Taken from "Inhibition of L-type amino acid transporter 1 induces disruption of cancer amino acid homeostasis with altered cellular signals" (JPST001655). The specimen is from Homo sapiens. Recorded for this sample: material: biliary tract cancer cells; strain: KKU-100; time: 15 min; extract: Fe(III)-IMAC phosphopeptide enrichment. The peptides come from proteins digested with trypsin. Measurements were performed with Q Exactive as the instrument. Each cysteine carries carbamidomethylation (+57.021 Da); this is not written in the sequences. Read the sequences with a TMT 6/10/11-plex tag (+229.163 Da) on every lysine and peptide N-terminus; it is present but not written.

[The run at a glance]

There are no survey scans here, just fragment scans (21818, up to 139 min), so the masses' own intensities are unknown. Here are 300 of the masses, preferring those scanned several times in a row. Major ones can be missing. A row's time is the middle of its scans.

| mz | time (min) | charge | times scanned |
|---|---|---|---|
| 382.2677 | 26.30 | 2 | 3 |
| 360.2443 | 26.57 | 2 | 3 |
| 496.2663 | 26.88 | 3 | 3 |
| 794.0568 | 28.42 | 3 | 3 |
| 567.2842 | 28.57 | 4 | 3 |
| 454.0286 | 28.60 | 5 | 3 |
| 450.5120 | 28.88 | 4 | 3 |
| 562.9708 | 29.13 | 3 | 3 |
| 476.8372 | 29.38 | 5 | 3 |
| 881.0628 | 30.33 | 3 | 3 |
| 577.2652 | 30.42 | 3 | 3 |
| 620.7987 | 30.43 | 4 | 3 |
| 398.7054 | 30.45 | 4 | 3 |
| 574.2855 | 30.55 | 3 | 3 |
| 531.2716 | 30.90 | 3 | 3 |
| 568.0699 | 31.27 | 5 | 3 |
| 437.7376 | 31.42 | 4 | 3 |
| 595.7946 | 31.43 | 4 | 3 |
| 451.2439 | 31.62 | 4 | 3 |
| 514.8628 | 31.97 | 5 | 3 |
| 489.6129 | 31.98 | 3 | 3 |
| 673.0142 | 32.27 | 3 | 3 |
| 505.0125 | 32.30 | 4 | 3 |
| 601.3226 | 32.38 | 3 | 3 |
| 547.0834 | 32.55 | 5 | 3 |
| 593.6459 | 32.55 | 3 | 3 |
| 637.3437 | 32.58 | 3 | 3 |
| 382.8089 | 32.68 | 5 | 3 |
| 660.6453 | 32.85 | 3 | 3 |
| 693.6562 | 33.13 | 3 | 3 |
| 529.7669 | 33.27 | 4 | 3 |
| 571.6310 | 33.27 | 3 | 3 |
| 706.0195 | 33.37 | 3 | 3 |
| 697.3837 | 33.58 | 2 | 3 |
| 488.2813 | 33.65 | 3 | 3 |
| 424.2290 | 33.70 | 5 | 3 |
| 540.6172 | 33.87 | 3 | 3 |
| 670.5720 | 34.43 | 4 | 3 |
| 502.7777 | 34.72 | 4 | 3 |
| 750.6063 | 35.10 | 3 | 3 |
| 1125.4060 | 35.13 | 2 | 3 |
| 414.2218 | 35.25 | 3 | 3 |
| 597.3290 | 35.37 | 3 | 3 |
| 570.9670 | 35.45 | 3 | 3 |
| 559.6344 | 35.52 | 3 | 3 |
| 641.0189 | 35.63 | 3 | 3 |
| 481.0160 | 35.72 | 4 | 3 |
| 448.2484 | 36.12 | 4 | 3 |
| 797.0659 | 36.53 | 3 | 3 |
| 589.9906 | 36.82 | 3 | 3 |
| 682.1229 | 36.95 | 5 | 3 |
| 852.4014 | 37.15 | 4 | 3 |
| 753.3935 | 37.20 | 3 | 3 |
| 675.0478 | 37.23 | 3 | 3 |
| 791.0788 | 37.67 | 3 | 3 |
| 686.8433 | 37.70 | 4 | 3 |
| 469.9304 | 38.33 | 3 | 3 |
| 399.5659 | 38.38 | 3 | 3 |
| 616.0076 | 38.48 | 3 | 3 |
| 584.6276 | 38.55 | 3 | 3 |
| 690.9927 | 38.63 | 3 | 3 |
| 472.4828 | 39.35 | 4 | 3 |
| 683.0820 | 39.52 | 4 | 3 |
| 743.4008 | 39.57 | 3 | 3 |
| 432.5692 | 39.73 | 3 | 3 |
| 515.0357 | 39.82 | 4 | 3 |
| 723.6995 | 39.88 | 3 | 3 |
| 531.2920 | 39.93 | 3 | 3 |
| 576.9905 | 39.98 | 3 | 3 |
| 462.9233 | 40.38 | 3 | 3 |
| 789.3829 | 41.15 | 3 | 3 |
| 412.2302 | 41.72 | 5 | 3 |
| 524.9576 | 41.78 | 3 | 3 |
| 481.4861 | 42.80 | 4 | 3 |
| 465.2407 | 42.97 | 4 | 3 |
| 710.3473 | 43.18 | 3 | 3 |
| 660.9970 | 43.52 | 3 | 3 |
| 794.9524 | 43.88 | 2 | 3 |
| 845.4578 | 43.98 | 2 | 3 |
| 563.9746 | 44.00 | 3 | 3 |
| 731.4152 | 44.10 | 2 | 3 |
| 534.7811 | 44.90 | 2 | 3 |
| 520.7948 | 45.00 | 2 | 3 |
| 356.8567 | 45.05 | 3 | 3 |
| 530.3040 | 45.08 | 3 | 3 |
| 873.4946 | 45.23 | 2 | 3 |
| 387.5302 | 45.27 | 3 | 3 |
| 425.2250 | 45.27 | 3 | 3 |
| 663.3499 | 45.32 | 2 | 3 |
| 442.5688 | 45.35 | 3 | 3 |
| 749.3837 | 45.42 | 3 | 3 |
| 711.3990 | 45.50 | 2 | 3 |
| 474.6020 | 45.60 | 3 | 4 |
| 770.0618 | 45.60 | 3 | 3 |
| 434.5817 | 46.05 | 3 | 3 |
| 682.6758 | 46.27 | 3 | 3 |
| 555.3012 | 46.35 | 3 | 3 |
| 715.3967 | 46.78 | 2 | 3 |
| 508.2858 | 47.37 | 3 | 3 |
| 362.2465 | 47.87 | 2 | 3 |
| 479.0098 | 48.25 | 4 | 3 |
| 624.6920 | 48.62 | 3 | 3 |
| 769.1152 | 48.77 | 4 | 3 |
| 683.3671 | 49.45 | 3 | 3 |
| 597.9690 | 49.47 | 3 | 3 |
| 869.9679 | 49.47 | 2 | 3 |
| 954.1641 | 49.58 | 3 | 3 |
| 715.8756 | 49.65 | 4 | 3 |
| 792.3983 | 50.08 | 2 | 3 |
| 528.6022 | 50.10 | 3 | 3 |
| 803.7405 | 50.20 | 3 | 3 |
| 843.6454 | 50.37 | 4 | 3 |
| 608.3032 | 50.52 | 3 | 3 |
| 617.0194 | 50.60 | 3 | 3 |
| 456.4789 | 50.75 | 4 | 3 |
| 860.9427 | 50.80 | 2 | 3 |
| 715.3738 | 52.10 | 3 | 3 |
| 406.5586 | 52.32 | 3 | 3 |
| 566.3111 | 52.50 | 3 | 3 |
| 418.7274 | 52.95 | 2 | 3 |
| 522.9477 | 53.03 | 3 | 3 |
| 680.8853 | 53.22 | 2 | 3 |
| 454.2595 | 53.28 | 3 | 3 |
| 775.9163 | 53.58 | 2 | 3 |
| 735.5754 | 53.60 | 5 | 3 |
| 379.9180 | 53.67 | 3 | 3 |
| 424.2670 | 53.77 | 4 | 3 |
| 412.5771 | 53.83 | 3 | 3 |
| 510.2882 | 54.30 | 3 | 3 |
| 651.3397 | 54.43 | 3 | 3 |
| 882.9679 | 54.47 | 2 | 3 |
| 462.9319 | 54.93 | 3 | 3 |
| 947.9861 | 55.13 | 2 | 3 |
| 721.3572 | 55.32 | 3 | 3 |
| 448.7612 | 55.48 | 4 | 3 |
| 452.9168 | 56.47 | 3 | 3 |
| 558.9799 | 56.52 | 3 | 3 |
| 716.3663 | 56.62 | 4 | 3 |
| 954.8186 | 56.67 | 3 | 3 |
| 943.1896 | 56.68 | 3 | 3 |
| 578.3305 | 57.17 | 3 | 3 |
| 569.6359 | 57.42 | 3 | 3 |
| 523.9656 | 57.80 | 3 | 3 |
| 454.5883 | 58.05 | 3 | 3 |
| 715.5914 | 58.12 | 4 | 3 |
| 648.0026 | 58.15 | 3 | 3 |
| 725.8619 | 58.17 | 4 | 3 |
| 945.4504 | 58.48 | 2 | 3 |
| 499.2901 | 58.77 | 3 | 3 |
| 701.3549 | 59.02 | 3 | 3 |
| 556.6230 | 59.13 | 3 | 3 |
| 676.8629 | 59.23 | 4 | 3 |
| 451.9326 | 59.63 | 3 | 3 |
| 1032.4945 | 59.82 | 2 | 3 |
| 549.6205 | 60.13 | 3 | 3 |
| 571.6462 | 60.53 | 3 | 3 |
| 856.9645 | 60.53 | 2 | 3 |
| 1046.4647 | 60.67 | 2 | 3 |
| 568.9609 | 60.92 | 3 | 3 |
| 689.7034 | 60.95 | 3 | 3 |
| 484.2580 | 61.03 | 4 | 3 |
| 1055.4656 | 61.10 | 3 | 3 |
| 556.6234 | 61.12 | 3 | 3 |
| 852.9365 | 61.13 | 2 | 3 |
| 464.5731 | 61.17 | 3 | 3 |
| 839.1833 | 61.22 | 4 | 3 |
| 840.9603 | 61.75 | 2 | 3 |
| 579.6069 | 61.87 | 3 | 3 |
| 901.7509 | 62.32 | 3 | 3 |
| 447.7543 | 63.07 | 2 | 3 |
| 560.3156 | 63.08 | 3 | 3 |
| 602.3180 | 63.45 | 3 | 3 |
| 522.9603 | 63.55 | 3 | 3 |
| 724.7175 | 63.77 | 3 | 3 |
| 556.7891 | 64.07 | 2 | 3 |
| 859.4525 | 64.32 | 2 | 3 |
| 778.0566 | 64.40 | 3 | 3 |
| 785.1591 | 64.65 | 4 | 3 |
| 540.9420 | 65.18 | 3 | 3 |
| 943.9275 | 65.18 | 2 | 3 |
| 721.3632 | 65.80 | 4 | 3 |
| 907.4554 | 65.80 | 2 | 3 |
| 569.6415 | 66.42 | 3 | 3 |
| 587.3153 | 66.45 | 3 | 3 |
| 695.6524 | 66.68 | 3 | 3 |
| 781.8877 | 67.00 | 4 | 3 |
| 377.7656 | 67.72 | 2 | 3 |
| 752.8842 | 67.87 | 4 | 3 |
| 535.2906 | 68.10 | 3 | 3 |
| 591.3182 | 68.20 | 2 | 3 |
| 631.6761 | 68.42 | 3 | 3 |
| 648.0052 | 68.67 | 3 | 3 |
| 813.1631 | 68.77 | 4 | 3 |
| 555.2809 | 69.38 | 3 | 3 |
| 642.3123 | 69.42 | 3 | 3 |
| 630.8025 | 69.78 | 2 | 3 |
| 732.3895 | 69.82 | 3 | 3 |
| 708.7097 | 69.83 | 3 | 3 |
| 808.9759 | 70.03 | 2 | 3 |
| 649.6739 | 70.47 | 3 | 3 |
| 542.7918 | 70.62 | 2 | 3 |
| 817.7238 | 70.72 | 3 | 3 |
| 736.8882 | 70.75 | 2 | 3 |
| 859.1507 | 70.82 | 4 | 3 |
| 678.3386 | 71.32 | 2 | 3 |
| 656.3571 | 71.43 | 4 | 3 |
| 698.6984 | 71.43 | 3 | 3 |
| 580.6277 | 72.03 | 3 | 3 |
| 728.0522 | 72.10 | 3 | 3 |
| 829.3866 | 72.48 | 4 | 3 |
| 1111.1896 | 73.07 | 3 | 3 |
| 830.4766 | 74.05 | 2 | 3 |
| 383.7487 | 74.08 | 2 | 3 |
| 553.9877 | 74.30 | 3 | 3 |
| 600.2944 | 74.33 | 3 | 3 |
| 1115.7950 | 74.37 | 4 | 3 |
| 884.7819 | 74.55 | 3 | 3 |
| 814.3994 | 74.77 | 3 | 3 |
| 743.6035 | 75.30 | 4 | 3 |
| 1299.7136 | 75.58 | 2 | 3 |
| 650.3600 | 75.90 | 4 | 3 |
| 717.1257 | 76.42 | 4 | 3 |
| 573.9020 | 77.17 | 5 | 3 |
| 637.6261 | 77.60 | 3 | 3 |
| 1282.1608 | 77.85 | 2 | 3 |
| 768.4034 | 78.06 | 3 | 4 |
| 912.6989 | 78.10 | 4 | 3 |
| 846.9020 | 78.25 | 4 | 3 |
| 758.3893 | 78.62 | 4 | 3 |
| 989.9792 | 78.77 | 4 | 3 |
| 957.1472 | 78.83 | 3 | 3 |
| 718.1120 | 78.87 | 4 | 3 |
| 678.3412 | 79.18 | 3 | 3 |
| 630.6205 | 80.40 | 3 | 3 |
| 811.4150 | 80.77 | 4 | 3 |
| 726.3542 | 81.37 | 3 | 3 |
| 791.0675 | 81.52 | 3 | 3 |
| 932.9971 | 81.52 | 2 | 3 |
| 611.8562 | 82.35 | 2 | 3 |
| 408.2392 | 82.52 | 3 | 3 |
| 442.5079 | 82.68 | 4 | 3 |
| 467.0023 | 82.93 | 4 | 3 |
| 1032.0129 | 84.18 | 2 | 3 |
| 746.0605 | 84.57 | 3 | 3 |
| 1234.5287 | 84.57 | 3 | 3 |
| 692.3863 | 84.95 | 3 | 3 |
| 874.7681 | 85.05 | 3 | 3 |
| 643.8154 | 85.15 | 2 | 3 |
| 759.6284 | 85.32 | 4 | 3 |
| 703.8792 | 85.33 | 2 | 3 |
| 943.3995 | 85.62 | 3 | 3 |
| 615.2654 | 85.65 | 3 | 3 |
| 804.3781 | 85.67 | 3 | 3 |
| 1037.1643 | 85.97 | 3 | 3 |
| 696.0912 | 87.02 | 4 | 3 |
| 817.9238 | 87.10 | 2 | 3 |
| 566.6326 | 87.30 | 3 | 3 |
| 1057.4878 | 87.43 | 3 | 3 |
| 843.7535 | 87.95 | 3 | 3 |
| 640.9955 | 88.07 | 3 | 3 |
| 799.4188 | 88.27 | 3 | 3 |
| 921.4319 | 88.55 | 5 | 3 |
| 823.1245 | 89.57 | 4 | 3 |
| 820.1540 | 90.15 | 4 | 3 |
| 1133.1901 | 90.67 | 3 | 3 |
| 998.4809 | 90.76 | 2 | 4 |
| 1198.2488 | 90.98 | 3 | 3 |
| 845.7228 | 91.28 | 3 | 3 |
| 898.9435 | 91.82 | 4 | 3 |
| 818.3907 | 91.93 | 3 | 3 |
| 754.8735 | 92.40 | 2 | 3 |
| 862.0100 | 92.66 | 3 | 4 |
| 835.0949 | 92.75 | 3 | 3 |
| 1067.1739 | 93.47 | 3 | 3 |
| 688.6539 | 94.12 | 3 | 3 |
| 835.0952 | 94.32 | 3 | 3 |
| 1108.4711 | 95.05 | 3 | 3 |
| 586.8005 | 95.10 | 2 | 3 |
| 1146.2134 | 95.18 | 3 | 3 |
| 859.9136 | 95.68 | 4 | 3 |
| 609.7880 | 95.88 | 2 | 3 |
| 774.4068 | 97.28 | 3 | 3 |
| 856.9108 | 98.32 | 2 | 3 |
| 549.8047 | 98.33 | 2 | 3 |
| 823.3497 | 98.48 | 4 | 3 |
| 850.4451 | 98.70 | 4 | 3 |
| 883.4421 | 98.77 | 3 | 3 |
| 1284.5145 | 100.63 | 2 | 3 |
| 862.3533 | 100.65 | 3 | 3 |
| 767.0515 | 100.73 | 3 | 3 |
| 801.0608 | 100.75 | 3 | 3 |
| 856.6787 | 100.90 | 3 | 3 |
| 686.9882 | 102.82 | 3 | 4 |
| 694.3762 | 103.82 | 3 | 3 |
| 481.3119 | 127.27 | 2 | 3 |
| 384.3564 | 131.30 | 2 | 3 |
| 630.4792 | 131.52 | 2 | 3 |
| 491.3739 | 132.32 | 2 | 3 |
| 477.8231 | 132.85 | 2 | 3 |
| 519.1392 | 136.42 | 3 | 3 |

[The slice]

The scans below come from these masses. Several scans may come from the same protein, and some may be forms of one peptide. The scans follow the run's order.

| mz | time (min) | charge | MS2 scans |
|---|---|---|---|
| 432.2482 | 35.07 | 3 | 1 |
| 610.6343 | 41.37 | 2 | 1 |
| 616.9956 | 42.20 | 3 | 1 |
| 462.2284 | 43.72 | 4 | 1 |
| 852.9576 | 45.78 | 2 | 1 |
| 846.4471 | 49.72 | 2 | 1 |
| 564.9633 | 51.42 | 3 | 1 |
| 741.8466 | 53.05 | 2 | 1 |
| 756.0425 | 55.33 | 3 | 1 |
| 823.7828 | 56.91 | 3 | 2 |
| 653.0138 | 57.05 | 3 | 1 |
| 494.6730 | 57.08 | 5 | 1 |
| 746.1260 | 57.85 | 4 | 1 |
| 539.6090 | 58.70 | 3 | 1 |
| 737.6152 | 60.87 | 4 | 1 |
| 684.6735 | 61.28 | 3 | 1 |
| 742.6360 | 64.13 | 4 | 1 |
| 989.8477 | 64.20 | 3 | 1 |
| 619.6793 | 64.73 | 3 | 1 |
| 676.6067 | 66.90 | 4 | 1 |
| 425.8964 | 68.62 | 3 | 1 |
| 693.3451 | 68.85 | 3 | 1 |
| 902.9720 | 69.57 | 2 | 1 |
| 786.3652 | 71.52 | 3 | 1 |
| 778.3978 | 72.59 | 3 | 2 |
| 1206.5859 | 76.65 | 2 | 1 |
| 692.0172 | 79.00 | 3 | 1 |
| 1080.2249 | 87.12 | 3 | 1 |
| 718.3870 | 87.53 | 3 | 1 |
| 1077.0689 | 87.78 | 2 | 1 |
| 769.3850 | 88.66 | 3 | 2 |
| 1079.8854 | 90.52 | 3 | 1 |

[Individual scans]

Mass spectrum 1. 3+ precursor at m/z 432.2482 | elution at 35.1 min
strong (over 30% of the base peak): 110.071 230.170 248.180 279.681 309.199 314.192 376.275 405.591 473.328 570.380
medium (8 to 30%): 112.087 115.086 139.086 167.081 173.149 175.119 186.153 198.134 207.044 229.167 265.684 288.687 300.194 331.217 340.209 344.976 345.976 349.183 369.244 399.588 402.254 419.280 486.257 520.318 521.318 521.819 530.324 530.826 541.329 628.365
Best hit: TARS(ph)PPK
Posterior probability: 99%
Also possible: none
Protein: Zinc finger protein 40 (HIVEP1, P15822)
Peak assignments:
R-NH3 immonium 112.087
tag ion 230.170
b(3) 2+ 279.681
b(4)-H3PO4 2+ 314.192
b(1) 331.217
y(1) 376.275
precursor-H3PO4 3+ 399.588
b(2) 402.254
y(2) 473.328
b(3)-NH3 541.329
y(3) 570.380

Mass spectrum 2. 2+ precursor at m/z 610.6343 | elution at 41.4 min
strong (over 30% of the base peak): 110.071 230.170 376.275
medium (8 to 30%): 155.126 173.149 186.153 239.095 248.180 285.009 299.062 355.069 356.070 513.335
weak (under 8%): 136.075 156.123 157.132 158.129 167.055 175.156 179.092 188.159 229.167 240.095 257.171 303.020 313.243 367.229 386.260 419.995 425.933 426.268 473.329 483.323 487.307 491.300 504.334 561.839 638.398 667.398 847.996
Best hit: not identified

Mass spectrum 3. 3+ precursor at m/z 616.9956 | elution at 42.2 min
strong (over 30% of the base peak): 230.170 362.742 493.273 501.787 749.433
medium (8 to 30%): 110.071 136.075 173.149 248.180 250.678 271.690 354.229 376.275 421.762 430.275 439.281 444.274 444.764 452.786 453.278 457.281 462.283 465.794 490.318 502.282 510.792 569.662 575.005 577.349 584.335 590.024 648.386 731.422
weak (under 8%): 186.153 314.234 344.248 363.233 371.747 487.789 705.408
Best hit: RRLSYN(deam)T(ph)ASNK
Posterior probability: 90%
Also possible: none
Protein: Large ribosomal subunit protein eL34 (RPL34, P49207)
Peak assignments:
Y immonium 136.075
tag ion 230.170
b(2) 2+ 271.690
b(4)-H2O 2+ 362.742
b(4)-NH3 2+ 363.233
b(4) 2+ 371.747
y(1) 376.275
b(5)-H2O 2+ 444.274
b(5)-NH3 2+ 444.764
b(5) 2+ 453.278
y(2) 490.318
b(6)-H2O 2+ 501.787
b(6)-NH3 2+ 502.282
b(6) 2+ 510.792
y(3) 577.349
precursor-H3PO4 3+ 584.335
y(4) 648.386
y(5)-H3PO4 731.422

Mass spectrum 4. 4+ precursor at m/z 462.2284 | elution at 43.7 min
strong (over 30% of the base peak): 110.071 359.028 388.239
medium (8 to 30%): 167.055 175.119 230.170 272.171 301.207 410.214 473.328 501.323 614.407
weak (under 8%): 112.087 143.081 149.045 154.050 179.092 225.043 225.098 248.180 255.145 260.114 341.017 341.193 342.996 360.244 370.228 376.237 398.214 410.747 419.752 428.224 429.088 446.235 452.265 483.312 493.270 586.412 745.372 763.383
Best hit: ASLLHSM(ox)PTHSS(ph)PR
Posterior probability: 80%
Also possible: ASLLHSM(ox)PT(ph)HSSPR (10%); ASLLHSM(ox)PTHS(ph)SPR (5%)
Too few site-determining ions to place the modification firmly.
Protein: CLIP-associating protein 2 (CLASP2, O75122)
Peak assignments (top candidate):
H immonium 110.071
R-NH3 immonium 112.087
y(1) 175.119
int HS 225.098
tag ion 230.170
y(2)-NH3 255.145
y(2) 272.171
b(1) 301.207
y(3)-H3PO4 341.193
a(2) 360.244
b(2)-H2O 370.228
b(5) 2+ 376.237
b(2) 388.239
b(6)-H2O 2+ 410.747
b(6) 2+ 419.752
y(4)-H3PO4 428.224
a(3) 473.328
b(3)-H2O 483.312
b(7) 2+ 493.270
b(3) 501.323
a(4) 586.412
b(4) 614.407
y(7)-H3PO4 763.383

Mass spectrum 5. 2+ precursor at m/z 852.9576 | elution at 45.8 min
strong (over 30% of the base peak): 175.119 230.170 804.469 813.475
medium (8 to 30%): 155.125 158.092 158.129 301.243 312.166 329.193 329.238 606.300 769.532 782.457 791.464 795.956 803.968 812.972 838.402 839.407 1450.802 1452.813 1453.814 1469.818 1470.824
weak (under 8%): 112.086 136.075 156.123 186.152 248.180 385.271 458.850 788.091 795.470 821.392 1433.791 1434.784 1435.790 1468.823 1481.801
Best hit: VKT(ph)PTSQSYR
Posterior probability: 90%
Also possible: none
Protein: Zinc finger protein 281 (ZNF281, Q9Y2X9)
Peak assignments:
R-NH3 immonium 112.086
Y immonium 136.075
y(1)-NH3 158.092
y(1) 175.119
tag ion 230.170
a(1) 301.243
b(1) 329.238
b(3)-H3PO4 769.532
precursor-H3PO4 2+ 803.968
y(7)-NH3 821.392
y(7) 838.402
y(7) 13C 839.407

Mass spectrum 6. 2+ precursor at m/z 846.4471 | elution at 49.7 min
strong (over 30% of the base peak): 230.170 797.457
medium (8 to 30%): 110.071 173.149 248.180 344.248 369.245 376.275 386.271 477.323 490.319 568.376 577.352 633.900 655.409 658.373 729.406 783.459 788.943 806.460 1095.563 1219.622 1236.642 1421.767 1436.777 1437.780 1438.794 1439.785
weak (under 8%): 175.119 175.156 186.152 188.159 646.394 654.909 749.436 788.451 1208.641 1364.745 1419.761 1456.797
Compared with scan 3, the neutral mass is about 157.09 Da lighter. Shared peaks include scan 3's y(1), y(2) and y(3).
Best hit: RLS(ph)YNTASNK
Posterior probability: 95%
Also possible: none
Protein: Large ribosomal subunit protein eL34 (RPL34, P49207)
Peak assignments:
tag ion 230.170
y(1) 376.275
b(1) 386.271
y(2) 490.319
b(3)-H3PO4 568.376
y(3) 577.352
y(5) 749.436
precursor-H3PO4 2+ 797.457
y(8)-H3PO4 1095.563
y(9)-H3PO4 1208.641

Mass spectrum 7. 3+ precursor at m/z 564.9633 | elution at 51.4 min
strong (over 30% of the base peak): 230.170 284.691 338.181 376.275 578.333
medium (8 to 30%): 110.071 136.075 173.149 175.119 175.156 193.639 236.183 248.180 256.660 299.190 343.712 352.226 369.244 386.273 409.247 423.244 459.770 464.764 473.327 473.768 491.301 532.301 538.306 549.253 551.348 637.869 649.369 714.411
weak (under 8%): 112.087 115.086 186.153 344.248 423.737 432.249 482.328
Best hit: unknown

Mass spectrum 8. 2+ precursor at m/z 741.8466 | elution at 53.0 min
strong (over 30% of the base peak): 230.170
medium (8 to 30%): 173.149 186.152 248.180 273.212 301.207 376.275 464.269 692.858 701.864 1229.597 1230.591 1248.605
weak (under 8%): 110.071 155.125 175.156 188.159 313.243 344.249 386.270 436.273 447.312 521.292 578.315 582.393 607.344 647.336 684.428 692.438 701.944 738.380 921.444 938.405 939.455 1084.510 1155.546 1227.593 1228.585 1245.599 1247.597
Best hit: AYGGS(ph)MCAK
Posterior probability: 99%
Also possible: none
Protein: Large ribosomal subunit protein eL34 (RPL34, P49207)
Peak assignments:
tag ion 230.170
a(1) 273.212
b(1) 301.207
y(1) 376.275
a(2) 436.273
y(2) 447.312
b(2) 464.269
b(3) 521.292
b(4) 578.315
y(3) 607.344
b(5)-H3PO4 647.336
precursor-H3PO4 2+ 692.858
y(4) 738.380
y(7)-H3PO4 921.444
b(7)-H3PO4 938.405
y(8)-H3PO4 1084.510

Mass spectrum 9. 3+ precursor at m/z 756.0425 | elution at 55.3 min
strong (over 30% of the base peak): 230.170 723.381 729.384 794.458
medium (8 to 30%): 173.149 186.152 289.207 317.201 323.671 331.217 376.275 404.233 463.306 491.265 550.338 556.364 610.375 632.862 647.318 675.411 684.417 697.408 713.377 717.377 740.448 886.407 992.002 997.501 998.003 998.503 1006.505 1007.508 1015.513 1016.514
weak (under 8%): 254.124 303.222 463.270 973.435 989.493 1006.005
Best hit: SSSS(ph)SQESLNRPFSSK
Posterior probability: 50%
Also possible: SSSSS(ph)QESLNRPFSSK (40%)
Too few site-determining ions to place the modification firmly.
Protein: CLIP-associating protein 2 (CLASP2, O75122)
Peak assignments (top candidate):
tag ion 230.170
a(1) 289.207
b(1) 317.201
y(1) 376.275
b(2) 404.233
a(3) 463.270
y(2) 463.306
b(3) 491.265
y(3) 550.338
y(9) 2+ 632.862
b(5)-H3PO4 647.318
y(4) 697.408
precursor-H3PO4 3+ 723.381
y(5) 794.458

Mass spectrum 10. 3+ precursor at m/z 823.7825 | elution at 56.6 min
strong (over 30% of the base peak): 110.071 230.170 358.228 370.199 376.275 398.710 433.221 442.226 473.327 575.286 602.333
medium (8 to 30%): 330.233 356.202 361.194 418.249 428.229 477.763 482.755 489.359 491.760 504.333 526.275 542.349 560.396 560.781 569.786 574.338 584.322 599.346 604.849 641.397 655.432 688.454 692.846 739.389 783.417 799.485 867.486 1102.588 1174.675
Best hit: ETDPVKS(ph)PPLPEHQK
Posterior probability: 90%
Also possible: none
Protein: Chromosome alignment-maintaining phosphoprotein 1 (CHAMP1, Q96JM3)
Peak assignments:
H immonium 110.071
tag ion 230.170
y(1) 376.275
y(2) 504.333
b(3) 575.286
b(7)-H3PO4 2+ 599.346
y(3) 641.397
y(5) 867.486
y(8) 1174.675

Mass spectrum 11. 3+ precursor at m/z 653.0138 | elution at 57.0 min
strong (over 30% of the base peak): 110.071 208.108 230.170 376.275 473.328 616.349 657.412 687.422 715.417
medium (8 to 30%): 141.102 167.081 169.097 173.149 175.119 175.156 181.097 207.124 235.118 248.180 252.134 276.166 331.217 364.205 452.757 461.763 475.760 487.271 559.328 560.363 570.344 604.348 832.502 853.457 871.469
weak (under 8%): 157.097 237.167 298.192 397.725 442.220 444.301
Best hit: TLN(deam)GVS(ph)SPPHPSPK
Posterior probability: 65%
Also possible: none
Protein: Protein phosphatase 1 regulatory subunit 12C (PPP1R12C, Q9BZL4), if the peptide is right
Peak assignments:
H immonium 110.071
int GV 157.097
int PH-CO 207.124
tag ion 230.170
int PH 235.118
y(2) 2+ 237.167
b(1) 331.217
y(1) 376.275
b(2) 444.301
y(2) 473.328
b(3) 559.328
y(3) 560.363
b(4) 616.349
y(4) 657.412
a(5) 687.422
b(5) 715.417
b(7)-H3PO4 871.469

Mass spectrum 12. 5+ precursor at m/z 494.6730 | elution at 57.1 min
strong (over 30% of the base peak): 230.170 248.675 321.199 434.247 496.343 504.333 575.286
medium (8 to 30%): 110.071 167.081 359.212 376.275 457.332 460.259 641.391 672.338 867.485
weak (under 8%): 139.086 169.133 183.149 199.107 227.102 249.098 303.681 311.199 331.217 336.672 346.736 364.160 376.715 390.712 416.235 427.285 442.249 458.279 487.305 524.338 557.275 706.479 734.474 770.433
Same neutral mass as scan 10, at another charge and at about the same time. Recurring here: scan 10's b(3), y(1), y(2), y(3) and y(5).
Best hit: ETDPVKS(ph)PPLPEHQK
Posterior probability: 99%
Also possible: none
Protein: Chromosome alignment-maintaining phosphoprotein 1 (CHAMP1, Q96JM3)
Peak assignments:
H immonium 110.071
int PE-CO 199.107
int PE 227.102
tag ion 230.170
y(3) 2+ 321.199
a(1) 331.217
b(1) 359.212
int PEH 364.160
y(1) 376.275
y(4)-H2O 2+ 376.715
y(5) 2+ 434.247
b(2)-H2O 442.249
int VK 457.332
b(2) 460.259
y(2)-NH3 487.305
y(2) 504.333
b(3)-H2O 557.275
b(3) 575.286
y(3) 641.391
b(4) 672.338
y(4) 770.433
y(5) 867.485

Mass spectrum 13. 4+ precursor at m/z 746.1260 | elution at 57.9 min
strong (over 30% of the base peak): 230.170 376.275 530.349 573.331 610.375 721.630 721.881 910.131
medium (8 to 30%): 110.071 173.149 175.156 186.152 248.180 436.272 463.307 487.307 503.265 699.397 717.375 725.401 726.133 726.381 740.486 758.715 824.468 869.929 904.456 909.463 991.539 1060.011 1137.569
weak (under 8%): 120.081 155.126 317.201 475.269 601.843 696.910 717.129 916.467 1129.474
Best hit: SGEIKGN(deam)GS(ph)GGSRENSTVDFSK
Posterior probability: 90%
Also possible: none
Protein: Isoform 6 of Sodium bicarbonate cotransporter 3 (SLC4A7, Q9Y6M7-6) (or a close relative)
Peak assignments:
F immonium 120.081
tag ion 230.170
b(1) 317.201
y(1) 376.275
y(2) 463.307
a(3) 475.269
b(5) 2+ 487.307
b(3) 503.265
b(7) 2+ 573.331
b(8) 2+ 601.843
y(3) 610.375
precursor-H3PO4 4+ 721.630
precursor-H3PO4 4+ 13C 721.881
y(4) 725.401
y(5) 824.468
y(15)-H3PO4 2+ 869.929
b(19)-H3PO4 2+ 1137.569

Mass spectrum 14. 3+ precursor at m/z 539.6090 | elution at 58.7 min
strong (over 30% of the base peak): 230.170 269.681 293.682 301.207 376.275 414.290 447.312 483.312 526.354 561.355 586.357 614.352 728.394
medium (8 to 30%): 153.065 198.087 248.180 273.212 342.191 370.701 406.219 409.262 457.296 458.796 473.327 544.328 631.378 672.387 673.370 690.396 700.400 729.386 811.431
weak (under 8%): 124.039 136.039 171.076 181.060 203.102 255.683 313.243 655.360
Best hit: ALS(ph)MNTENAK
Posterior probability: 99%
Also possible: none
Protein: Isoform 6 of Sodium bicarbonate cotransporter 3 (SLC4A7, Q9Y6M7-6) (or a close relative)
Peak assignments:
tag ion 230.170
a(1) 273.212
b(1) 301.207
y(1) 376.275
b(2) 414.290
y(2) 447.312
b(3)-H3PO4 483.312
y(3)-NH3 544.328
y(3) 561.355
b(4)-H3PO4 614.352
y(4)-H2O 672.387
y(4)-NH3 673.370
y(4) 690.396
b(5)-H3PO4 728.394

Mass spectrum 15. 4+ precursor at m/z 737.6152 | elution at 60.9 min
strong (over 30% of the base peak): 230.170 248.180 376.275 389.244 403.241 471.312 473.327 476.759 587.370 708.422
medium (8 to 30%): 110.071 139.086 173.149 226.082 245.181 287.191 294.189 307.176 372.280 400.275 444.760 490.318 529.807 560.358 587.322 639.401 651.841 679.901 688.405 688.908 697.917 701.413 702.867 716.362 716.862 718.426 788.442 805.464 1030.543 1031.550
Best hit: MKS(ph)VGDDEELQQNESGTSPK picked at isotope +1
Posterior probability: 75%
Also possible: MKS(ph)VGDDEELQQN(deam)ESGTSPK (5%)
A deamidated peptide is hard to tell from a heavier isotope of the unmodified one.
Protein: Zinc finger protein 40 (HIVEP1, P15822)
Peak assignments (top candidate):
tag ion 230.170
y(1) 376.275
y(6) 2+ 403.241
y(2) 473.327
b(6)-H3PO4 2+ 529.807
y(3) 560.358
b(7)-H3PO4 2+ 587.322
b(8)-H3PO4 2+ 651.841
y(5)-NH3 701.413
b(9)-H3PO4 2+ 716.362
b(9)-H3PO4 2+ 13C 716.862
y(5) 718.426
y(6)-NH3 788.442
y(6) 805.464
y(8)-H2O 1030.543
y(8)-H2O 13C 1031.550

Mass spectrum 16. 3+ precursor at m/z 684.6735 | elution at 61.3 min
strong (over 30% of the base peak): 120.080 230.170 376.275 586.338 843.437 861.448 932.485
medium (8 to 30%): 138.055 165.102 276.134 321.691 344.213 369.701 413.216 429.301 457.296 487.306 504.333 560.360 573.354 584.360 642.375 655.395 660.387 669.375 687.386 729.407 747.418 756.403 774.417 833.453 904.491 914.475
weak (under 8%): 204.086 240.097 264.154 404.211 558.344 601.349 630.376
Best hit: NLETSSAFQSSS(ph)QK
Posterior probability: 85%
Also possible: NLETSSAFQSS(ph)SQK (10%)
Too few site-determining ions to place the modification firmly.
Protein: Zinc finger protein 281 (ZNF281, Q9Y2X9)
Peak assignments (top candidate):
F immonium 120.080
tag ion 230.170
int FQ 276.134
b(1) 344.213
y(1) 376.275
a(2) 429.301
b(2) 457.296
y(2)-NH3 487.306
y(2) 504.333
a(3) 558.344
y(3)-H3PO4 573.354
b(3) 586.338
y(4)-H3PO4 660.387
b(4)-H2O 669.375
b(4) 687.386
y(5)-H3PO4 747.418
b(5)-H2O 756.403
b(5) 774.417
a(6) 833.453
b(6)-H2O 843.437
b(6) 861.448
a(7) 904.491
b(7)-H2O 914.475
b(7) 932.485

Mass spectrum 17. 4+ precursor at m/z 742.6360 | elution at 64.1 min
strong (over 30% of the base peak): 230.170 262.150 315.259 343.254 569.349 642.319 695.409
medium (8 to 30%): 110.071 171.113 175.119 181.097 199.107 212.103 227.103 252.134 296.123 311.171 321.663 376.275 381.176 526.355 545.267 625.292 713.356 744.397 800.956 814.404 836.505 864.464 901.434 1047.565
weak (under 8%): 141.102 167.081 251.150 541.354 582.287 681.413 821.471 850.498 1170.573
Best hit: IPEPES(ph)PAKPNVPTASTAPPADSR
Posterior probability: 99%
Also possible: none
Protein: Protein phosphatase 1 regulatory subunit 12C (PPP1R12C, Q9BZL4)
Peak assignments:
int PT-CO 171.113
y(1) 175.119
int PT-H2O 181.097
int PT 199.107
int PN 212.103
int PE 227.103
tag ion 230.170
y(2) 262.150
int PNV 311.171
a(1) 315.259
y(6) 2+ 321.663
b(1) 343.254
int PPAD 381.176
int PAK 526.355
a(3) 541.354
y(5) 545.267
b(3) 569.349
y(6)-NH3 625.292
y(6) 642.319
b(9)-H3PO4 2+ 695.409
y(7) 713.356
b(9) 2+ 744.397
b(11)-H3PO4 2+ 800.956
y(8) 814.404
b(12)-H3PO4 2+ 850.498
b(6)-H3PO4 864.464
y(9) 901.434
y(12) 1170.573

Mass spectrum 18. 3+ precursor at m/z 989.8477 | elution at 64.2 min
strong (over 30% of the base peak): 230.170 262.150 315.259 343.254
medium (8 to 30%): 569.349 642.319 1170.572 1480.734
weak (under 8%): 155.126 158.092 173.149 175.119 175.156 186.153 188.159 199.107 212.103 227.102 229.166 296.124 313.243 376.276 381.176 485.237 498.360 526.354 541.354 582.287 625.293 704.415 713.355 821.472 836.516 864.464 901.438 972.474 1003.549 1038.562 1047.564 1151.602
Same neutral mass as scan 17, in a different charge state and at about the same time. Recurring here: that scan's b(1), b(3), y(1), y(2), y(6), y(7), y(9) and y(12).
Best hit: IPEPES(ph)PAKPNVPTASTAPPADSR
Posterior probability: 90%
Also possible: none
Protein: Protein phosphatase 1 regulatory subunit 12C (PPP1R12C, Q9BZL4)
Peak assignments:
y(1)-NH3 158.092
y(1) 175.119
int PT 199.107
int PN 212.103
int PE 227.102
tag ion 230.170
y(2) 262.150
a(1) 315.259
b(1) 343.254
int PPAD 381.176
int PAK 526.354
a(3) 541.354
b(3) 569.349
y(6)-NH3 625.293
y(6) 642.319
y(7) 713.355
int PAKPNV 836.516
b(6)-H3PO4 864.464
y(9) 901.438
y(10) 972.474
y(18) 2+ 1003.549
y(12) 1170.572
y(15) 1480.734

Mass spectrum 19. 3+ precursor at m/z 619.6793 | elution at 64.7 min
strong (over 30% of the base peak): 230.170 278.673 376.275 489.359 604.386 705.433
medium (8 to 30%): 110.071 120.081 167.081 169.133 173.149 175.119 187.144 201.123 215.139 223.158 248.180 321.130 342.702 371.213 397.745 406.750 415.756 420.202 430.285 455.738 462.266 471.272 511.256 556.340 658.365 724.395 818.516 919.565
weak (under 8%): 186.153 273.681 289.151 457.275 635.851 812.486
Best hit: RST(ph)QGVTLTDLK
Posterior probability: 80%
Also possible: RS(ph)TQGVTLTDLK (20%)
Too few site-determining ions to place the modification firmly.
Protein: Protein phosphatase 1 regulatory subunit 12C (PPP1R12C, Q9BZL4)
Peak assignments (top candidate):
int TL-CO 187.144
int VT 201.123
int TL 215.139
tag ion 230.170
b(3)-H3PO4 2+ 278.673
b(4)-H3PO4 2+ 342.702
b(5)-H3PO4 2+ 371.213
y(1) 376.275
b(5) 2+ 420.202
b(7)-H3PO4 2+ 471.272
y(2) 489.359
b(7)-H2O 2+ 511.256
b(3)-H3PO4 556.340
y(3) 604.386
b(10)-H3PO4 2+ 635.851
y(4) 705.433
y(5) 818.516
y(6) 919.565

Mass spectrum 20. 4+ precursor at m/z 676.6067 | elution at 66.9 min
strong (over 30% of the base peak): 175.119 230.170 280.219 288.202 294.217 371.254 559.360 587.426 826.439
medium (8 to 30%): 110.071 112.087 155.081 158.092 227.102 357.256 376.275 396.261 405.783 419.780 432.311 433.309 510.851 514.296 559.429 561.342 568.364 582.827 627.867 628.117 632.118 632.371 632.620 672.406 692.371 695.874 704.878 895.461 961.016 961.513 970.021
Best hit: KPGPPLS(ph)PEIRS(ph)PAGSPELR
Posterior probability: 98%
Also possible: none
Protein: Chromosome alignment-maintaining phosphoprotein 1 (CHAMP1, Q96JM3)
Peak assignments:
R-NH3 immonium 112.087
int PG 155.081
y(1)-NH3 158.092
y(1) 175.119
int PE 227.102
tag ion 230.170
y(2) 288.202
b(1) 2+ 294.217
b(3) 2+ 371.254
b(4) 2+ 419.780
y(4) 514.296
b(7)-H3PO4 2+ 559.360
a(1) 559.429
y(11)-H3PO4 2+ 582.827
b(1) 587.426
b(9)-H3PO4 2+ 672.406
y(13)-H3PO4 2+ 695.874
y(8) 826.439
y(9)-H3PO4 895.461

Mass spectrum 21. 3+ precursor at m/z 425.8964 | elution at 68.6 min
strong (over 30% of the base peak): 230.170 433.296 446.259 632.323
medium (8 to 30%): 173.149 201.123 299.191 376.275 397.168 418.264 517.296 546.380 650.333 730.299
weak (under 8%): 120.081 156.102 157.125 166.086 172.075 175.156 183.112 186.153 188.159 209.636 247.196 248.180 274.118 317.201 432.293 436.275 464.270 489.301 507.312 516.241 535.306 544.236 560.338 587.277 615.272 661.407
Best hit: S(ph)FADIGK
Posterior probability: 99%
Also possible: none
Protein: Isoform 6 of Sodium bicarbonate cotransporter 3 (SLC4A7, Q9Y6M7-6) (or a close relative)
Peak assignments:
F immonium 120.081
tag ion 230.170
y(1) 376.275
b(1) 397.168
y(2) 433.296
b(2)-H3PO4 446.259
a(2) 516.241
b(3)-H3PO4 517.296
b(2) 544.236
y(3) 546.380
a(3) 587.277
b(3) 615.272
b(4)-H3PO4 632.323
y(4) 661.407
b(4) 730.299

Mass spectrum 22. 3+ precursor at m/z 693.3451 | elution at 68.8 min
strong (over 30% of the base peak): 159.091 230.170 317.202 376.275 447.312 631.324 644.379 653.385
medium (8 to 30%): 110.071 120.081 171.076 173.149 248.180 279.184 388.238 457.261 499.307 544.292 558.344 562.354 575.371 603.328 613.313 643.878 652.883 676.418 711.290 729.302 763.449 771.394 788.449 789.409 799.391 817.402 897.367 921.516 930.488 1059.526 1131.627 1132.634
Best hit: SAS(ph)SSWLEGTSTQAK
Posterior probability: 90%
Also possible: SASS(ph)SWLEGTSTQAK (10%)
Too few site-determining ions to place the modification firmly.
Protein: Protein phosphatase 1 regulatory subunit 12C (PPP1R12C, Q9BZL4)
Peak assignments (top candidate):
W immonium 159.091
tag ion 230.170
b(1) 317.202
y(1) 376.275
b(2) 388.238
y(2) 447.312
b(3)-H3PO4 457.261
b(4)-H3PO4 544.292
y(3)-NH3 558.344
y(3) 575.371
b(5)-H3PO4 631.324
y(4) 676.418
b(5)-H2O 711.290
b(5) 729.302
y(5) 763.449
b(6)-H3PO4 817.402
b(6)-H2O 897.367
y(7) 921.516
b(7)-H3PO4 930.488
b(8)-H3PO4 1059.526

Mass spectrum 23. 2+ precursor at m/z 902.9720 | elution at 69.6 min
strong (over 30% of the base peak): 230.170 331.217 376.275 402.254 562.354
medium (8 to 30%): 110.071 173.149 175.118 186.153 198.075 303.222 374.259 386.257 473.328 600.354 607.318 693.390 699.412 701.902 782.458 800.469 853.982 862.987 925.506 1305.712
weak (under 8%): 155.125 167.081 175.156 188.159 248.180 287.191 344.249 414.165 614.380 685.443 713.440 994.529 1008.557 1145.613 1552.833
Best hit: TAPTLS(ph)PEHWK
Posterior probability: 99%
Also possible: none
Protein: Chromosome alignment-maintaining phosphoprotein 1 (CHAMP1, Q96JM3)
Peak assignments:
H immonium 110.071
tag ion 230.170
a(1) 303.222
b(1) 331.217
a(2) 374.259
y(1) 376.275
b(2) 402.254
y(2) 562.354
b(4) 600.354
a(5) 685.443
y(3) 699.412
b(5) 713.440
b(6)-H3PO4 782.458
precursor-H3PO4 2+ 853.982
y(5) 925.506
y(6)-H3PO4 994.529
b(8)-H3PO4 1008.557
b(9)-H3PO4 1145.613
y(9)-H3PO4 1305.712

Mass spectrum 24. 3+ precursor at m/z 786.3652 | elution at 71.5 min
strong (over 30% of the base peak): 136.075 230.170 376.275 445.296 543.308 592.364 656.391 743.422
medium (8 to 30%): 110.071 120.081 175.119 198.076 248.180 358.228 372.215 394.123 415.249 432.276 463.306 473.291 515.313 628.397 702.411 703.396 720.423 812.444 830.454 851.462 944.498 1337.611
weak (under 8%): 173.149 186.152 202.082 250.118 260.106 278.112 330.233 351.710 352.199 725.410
Best hit: QGQISSNYDDAMQFS(ph)K
Posterior probability: 99%
Also possible: none
Protein: Zinc finger protein 281 (ZNF281, Q9Y2X9)
Peak assignments:
F immonium 120.081
Y immonium 136.075
int SN 202.082
tag ion 230.170
int NY-CO 250.118
int MQ 260.106
int NY 278.112
a(1) 330.233
b(1) 358.228
y(1) 376.275
int YDD 394.123
b(2) 415.249
y(2)-H3PO4 445.296
a(3) 515.313
b(3) 543.308
y(3)-H3PO4 592.364
a(4) 628.397
b(4) 656.391
y(4)-H3PO4 720.423
b(5)-H2O 725.410
b(5) 743.422
b(6)-H2O 812.444
b(6) 830.454
y(5)-H3PO4 851.462
b(7) 944.498
b(10) 1337.611

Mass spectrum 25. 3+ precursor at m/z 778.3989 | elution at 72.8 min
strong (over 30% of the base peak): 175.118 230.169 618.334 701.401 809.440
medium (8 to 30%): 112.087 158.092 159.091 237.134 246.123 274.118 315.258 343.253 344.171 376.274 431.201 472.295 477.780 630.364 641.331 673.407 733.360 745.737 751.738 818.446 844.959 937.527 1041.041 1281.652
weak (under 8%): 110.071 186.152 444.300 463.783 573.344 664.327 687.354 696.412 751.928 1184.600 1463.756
Best hit: LETGAPRPPATVT(ph)N(deam)AVSWR
Posterior probability: 90%
Also possible: none
Protein: AP-1 complex subunit mu-1 (AP1M1, Q9BXS5)
Peak assignments:
R-NH3 immonium 112.087
y(1)-NH3 158.092
W immonium 159.091
y(1) 175.118
tag ion 230.169
int SW-CO 246.123
int SW 274.118
a(1) 315.258
b(1) 343.253
y(2)-NH3 344.171
y(3)-NH3 431.201
a(2) 444.300
b(2) 472.295
b(7) 2+ 477.780
b(3) 573.344
y(5) 618.334
b(4) 630.364
y(12)-H3PO4 2+ 641.331
a(5) 673.407
b(5) 701.401
y(6) 733.360
precursor-H3PO4 3+ 745.737
b(13)-H3PO4 2+ 751.928
b(14)-H3PO4 2+ 809.440
b(15)-H3PO4 2+ 844.959
b(7)-NH3 937.527
y(11)-H3PO4 1184.600
y(12)-H3PO4 1281.652

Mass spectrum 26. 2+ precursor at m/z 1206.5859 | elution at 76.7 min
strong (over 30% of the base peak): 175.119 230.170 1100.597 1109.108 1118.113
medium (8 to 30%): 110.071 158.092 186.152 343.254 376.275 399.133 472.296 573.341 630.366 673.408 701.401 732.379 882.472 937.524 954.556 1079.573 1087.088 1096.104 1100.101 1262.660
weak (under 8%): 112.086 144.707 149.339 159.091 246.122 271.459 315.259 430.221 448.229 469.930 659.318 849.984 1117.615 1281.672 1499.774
Compared with scan 25, the neutral mass is about 78.98 Da heavier. The peaks in common include scan 25's b(1), b(2), b(3), b(4), b(5) and y(1).
Best hit: LETGAPRPPAT(ph)VT(ph)NAVSWR
Posterior probability: 95%
Also possible: none
Protein: AP-1 complex subunit mu-1 (AP1M1, Q9BXS5)
Peak assignments:
R-NH3 immonium 112.086
y(1)-NH3 158.092
W immonium 159.091
y(1) 175.119
tag ion 230.170
a(1) 315.259
b(1) 343.254
y(3)-H2O 430.221
y(3) 448.229
b(2) 472.296
b(3) 573.341
b(4) 630.366
a(5) 673.408
b(5) 701.401
y(6) 732.379
b(7)-NH3 937.524
b(7) 954.556
b(12) 1499.774

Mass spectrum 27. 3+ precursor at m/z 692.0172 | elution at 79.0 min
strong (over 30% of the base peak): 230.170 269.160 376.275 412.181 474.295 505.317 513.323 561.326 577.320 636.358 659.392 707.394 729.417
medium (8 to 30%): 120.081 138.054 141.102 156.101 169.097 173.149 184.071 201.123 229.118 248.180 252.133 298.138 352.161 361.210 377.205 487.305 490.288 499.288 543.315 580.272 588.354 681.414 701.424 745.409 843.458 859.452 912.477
Best hit: M(ox)LSPANS(ph)LDIAMEK
Posterior probability: 98%
Also possible: none
Protein: Zinc finger protein 40 (HIVEP1, P15822)
Peak assignments:
tag ion 230.170
y(1) 376.275
b(1) 377.205
y(2)-H2O 487.305
b(2) 490.288
y(2) 505.317
b(3)-CH4SO 513.323
b(3) 577.320
y(3) 636.358
b(5)-CH4SO 681.414
y(4) 707.394
b(5) 745.409
b(6) 859.452

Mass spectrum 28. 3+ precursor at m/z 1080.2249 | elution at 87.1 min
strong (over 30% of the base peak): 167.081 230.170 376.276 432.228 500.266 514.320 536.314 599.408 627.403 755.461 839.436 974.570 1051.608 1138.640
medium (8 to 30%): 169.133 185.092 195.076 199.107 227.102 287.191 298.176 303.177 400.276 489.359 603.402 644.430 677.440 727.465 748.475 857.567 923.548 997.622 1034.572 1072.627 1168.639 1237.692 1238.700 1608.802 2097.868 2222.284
Best hit: GLGGLQPAQSPPLSPEDSLGAVGPAS(ph)LEQR picked at isotope +1
Posterior probability: 85%
Also possible: none
Protein: Reduced folate transporter (SLC19A1, P41440)
Peak assignments:
tag ion 230.170
b(1) 287.191
int PLS 298.176
y(2) 303.177
b(2) 400.276
b(4) 514.320
a(5) 599.408
b(5) 627.403
a(6) 727.465
b(6) 755.461
y(8)-H3PO4 839.436
b(8) 923.548
b(9) 1051.608
b(10) 1138.640

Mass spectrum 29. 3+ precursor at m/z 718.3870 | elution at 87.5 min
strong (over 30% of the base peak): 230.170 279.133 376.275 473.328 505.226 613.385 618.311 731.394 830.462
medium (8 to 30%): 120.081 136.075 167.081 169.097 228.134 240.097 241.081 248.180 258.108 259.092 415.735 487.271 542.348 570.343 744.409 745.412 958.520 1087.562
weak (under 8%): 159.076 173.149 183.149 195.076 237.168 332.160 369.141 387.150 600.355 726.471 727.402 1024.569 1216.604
Best hit: CDILVQEELLAS(ph)PK
Posterior probability: 90%
Also possible: none
Protein: Chromosome alignment-maintaining phosphoprotein 1 (CHAMP1, Q96JM3)
Peak assignments:
int VQ 228.134
tag ion 230.170
y(2) 2+ 237.168
int QE-H2O 240.097
int EE-H2O 241.081
int QE 258.108
int EE 259.092
int QEE-H2O 369.141
y(1) 376.275
int QEE 387.150
y(2) 473.328
b(2) 505.226
y(3)-H3PO4 542.348
y(4)-H3PO4 613.385
b(3) 618.311
y(5)-H3PO4 726.471
b(4) 731.394
b(5) 830.462
b(6) 958.520
b(7) 1087.562
b(8) 1216.604

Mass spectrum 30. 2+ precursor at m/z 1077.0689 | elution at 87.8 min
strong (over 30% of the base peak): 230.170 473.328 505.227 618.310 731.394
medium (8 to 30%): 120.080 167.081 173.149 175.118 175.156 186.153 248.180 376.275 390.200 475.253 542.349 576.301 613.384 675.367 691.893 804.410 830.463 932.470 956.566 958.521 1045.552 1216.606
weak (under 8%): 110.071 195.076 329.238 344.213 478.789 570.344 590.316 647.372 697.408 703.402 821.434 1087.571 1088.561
Same neutral mass as scan 29, at another charge and at about the same time. Recurring here: scan 29's b(3), b(4), b(5), b(6), b(7), b(8), y(1) and y(2).
Best hit: CDILVQEELLAS(ph)PK
Posterior probability: 99%
Also possible: none
Protein: Chromosome alignment-maintaining phosphoprotein 1 (CHAMP1, Q96JM3)
Peak assignments:
tag ion 230.170
y(1) 376.275
b(1) 390.200
y(2) 473.328
b(2) 505.227
y(3)-H3PO4 542.349
a(3) 590.316
y(4)-H3PO4 613.384
b(3) 618.310
a(4) 703.402
b(4) 731.394
b(5) 830.463
b(6) 958.521
b(7) 1087.571
b(8) 1216.606

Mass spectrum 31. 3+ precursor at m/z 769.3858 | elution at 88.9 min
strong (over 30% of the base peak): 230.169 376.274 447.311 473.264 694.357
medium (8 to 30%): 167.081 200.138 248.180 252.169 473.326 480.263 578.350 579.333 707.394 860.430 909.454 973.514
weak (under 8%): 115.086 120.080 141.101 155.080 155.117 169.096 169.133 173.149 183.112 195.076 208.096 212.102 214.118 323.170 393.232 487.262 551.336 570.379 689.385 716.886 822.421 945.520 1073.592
Best hit: YSVDPS(ph)IVNISDEMAK
Posterior probability: 99%
Also possible: none
Protein: Isoform 6 of Sodium bicarbonate cotransporter 3 (SLC4A7, Q9Y6M7-6) (or a close relative)
Peak assignments:
int VN 214.118
tag ion 230.169
y(1) 376.274
b(1) 393.232
y(2) 447.311
b(2) 480.263
a(3) 551.336
y(3) 578.350
b(3) 579.333
y(4)-H2O 689.385
b(4) 694.357
y(4) 707.394
y(5) 822.421
b(6)-H3PO4 860.430
y(6) 909.454
b(7)-H3PO4 973.514

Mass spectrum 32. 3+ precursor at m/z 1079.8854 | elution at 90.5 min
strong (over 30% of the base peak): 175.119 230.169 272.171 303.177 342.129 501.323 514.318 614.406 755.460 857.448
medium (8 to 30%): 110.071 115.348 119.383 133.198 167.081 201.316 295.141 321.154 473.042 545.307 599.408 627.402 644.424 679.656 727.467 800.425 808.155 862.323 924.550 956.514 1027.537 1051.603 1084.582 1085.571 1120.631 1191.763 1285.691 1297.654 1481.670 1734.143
Best hit: GLGGLQPAQS(ph)PPLSPEDSLGAVGPASLEQR
Posterior probability: 70%
Also possible: GLGGLQPAQSPPLS(ph)PEDSLGAVGPASLEQR (15%); GLGGLQPAQSPPLSPEDS(ph)LGAVGPASLEQR (5%)
Too few site-determining ions to place the modification firmly.
Protein: Reduced folate transporter (SLC19A1, P41440)
Peak assignments (top candidate):
y(1) 175.119
tag ion 230.169
y(2) 303.177
int PED 342.129
b(4) 514.318
y(4) 545.307
a(5) 599.408
b(5) 627.402
a(6) 727.467
b(6) 755.460
y(7) 800.425
y(8) 857.448
y(9) 956.514
b(9) 1051.603
y(11) 1084.582
b(10)-H3PO4 1120.631
b(11)-H2O 1297.654

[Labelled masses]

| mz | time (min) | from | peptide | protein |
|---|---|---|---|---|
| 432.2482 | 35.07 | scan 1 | TARS(ph)PPK | HIVEP1 |
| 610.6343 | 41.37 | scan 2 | not assigned | - |
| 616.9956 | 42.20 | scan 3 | RRLSYN(deam)T(ph)ASNK | RPL34 |
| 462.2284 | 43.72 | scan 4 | ASLLHSM(ox)PTHSS(ph)PR (site uncertain) | CLASP2 |
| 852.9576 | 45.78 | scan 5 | VKT(ph)PTSQSYR | ZNF281 |
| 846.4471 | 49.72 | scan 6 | RLS(ph)YNTASNK | RPL34 |
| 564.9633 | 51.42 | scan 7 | not assigned | - |
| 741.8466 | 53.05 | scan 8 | AYGGS(ph)MCAK | RPL34 |
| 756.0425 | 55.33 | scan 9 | SSSS(ph)SQESLNRPFSSK (site uncertain) | CLASP2 |
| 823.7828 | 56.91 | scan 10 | ETDPVKS(ph)PPLPEHQK | CHAMP1 |
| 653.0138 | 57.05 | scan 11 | TLN(deam)GVS(ph)SPPHPSPK (uncertain) | PPP1R12C, if the peptide is right |
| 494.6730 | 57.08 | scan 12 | ETDPVKS(ph)PPLPEHQK | CHAMP1 |
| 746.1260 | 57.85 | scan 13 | SGEIKGN(deam)GS(ph)GGSRENSTVDFSK | SLC4A7 (or a close relative) |
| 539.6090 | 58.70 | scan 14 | ALS(ph)MNTENAK | SLC4A7 (or a close relative) |
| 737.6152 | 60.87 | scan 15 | MKS(ph)VGDDEELQQNESGTSPK picked at isotope +1 (uncertain) | HIVEP1 |
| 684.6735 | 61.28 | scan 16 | NLETSSAFQSSS(ph)QK (site uncertain) | ZNF281 |
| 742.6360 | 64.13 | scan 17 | IPEPES(ph)PAKPNVPTASTAPPADSR | PPP1R12C |
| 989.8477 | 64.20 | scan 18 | IPEPES(ph)PAKPNVPTASTAPPADSR | PPP1R12C |
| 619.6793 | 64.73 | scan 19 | RST(ph)QGVTLTDLK (site uncertain) | PPP1R12C |
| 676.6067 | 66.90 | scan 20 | KPGPPLS(ph)PEIRS(ph)PAGSPELR | CHAMP1 |
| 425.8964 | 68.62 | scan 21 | S(ph)FADIGK | SLC4A7 (or a close relative) |
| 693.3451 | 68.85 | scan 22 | SAS(ph)SSWLEGTSTQAK (site uncertain) | PPP1R12C |
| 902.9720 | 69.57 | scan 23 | TAPTLS(ph)PEHWK | CHAMP1 |
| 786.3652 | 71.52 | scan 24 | QGQISSNYDDAMQFS(ph)K | ZNF281 |
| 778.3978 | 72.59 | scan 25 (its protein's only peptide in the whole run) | LETGAPRPPATVT(ph)N(deam)AVSWR | AP1M1 (rests on one peptide) |
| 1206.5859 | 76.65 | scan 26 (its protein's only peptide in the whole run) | LETGAPRPPAT(ph)VT(ph)NAVSWR | AP1M1 (rests on one peptide) |
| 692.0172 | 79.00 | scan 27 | M(ox)LSPANS(ph)LDIAMEK | HIVEP1 |
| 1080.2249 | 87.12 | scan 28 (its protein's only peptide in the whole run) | GLGGLQPAQSPPLSPEDSLGAVGPAS(ph)LEQR picked at isotope +1 | SLC19A1 (rests on one peptide) |
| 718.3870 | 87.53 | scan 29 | CDILVQEELLAS(ph)PK | CHAMP1 |
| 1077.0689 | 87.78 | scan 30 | CDILVQEELLAS(ph)PK | CHAMP1 |
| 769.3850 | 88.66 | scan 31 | YSVDPS(ph)IVNISDEMAK | SLC4A7 (or a close relative) |
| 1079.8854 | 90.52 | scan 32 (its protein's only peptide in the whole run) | GLGGLQPAQS(ph)PPLSPEDSLGAVGPASLEQR (site uncertain) | SLC19A1 (rests on one peptide) |

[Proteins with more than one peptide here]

- Scans 1, 15 and 27: 3 peptides of Zinc finger protein 40 (HIVEP1, P15822). These scans cover residues 229-235, 1034-1053 and 1747-1760 of its 2718 residues.
- Scans 3, 6 and 8: 3 peptides of Large ribosomal subunit protein eL34 (RPL34, P49207). These scans cover residues 9-19 and 77-85 of its 117 residues.
- Scans 4 and 9: 2 peptides of CLIP-associating protein 2 (CLASP2, O75122). These scans cover residues 323-338 and 1002-1015 of its 1294 residues.
- Scans 5, 16 and 24: 3 peptides of Zinc finger protein 281 (ZNF281, Q9Y2X9). These scans cover residues 524-539, 774-787 and 886-895 of its 895 residues.
- Scans 10, 12, 20, 23, 29 and 30: 4 peptides of Chromosome alignment-maintaining phosphoprotein 1 (CHAMP1, Q96JM3). These scans cover residues 102-116, 400-410, 421-440 and 592-605 of its 812 residues.
- Scans 13, 14, 21 and 31: 4 peptides of Isoform 6 of Sodium bicarbonate cotransporter 3 (SLC4A7, Q9Y6M7-6). These scans cover residues 238-244, 273-294, 1068-1083 and 1089-1098 of its 1131 residues. Each could also come from a close relative.
- Scans 17, 18, 19 and 22: 3 peptides of Protein phosphatase 1 regulatory subunit 12C (PPP1R12C, Q9BZL4). These scans cover residues 450-464, 504-527 and 558-569 of its 782 residues. Scan 11 may belong here too.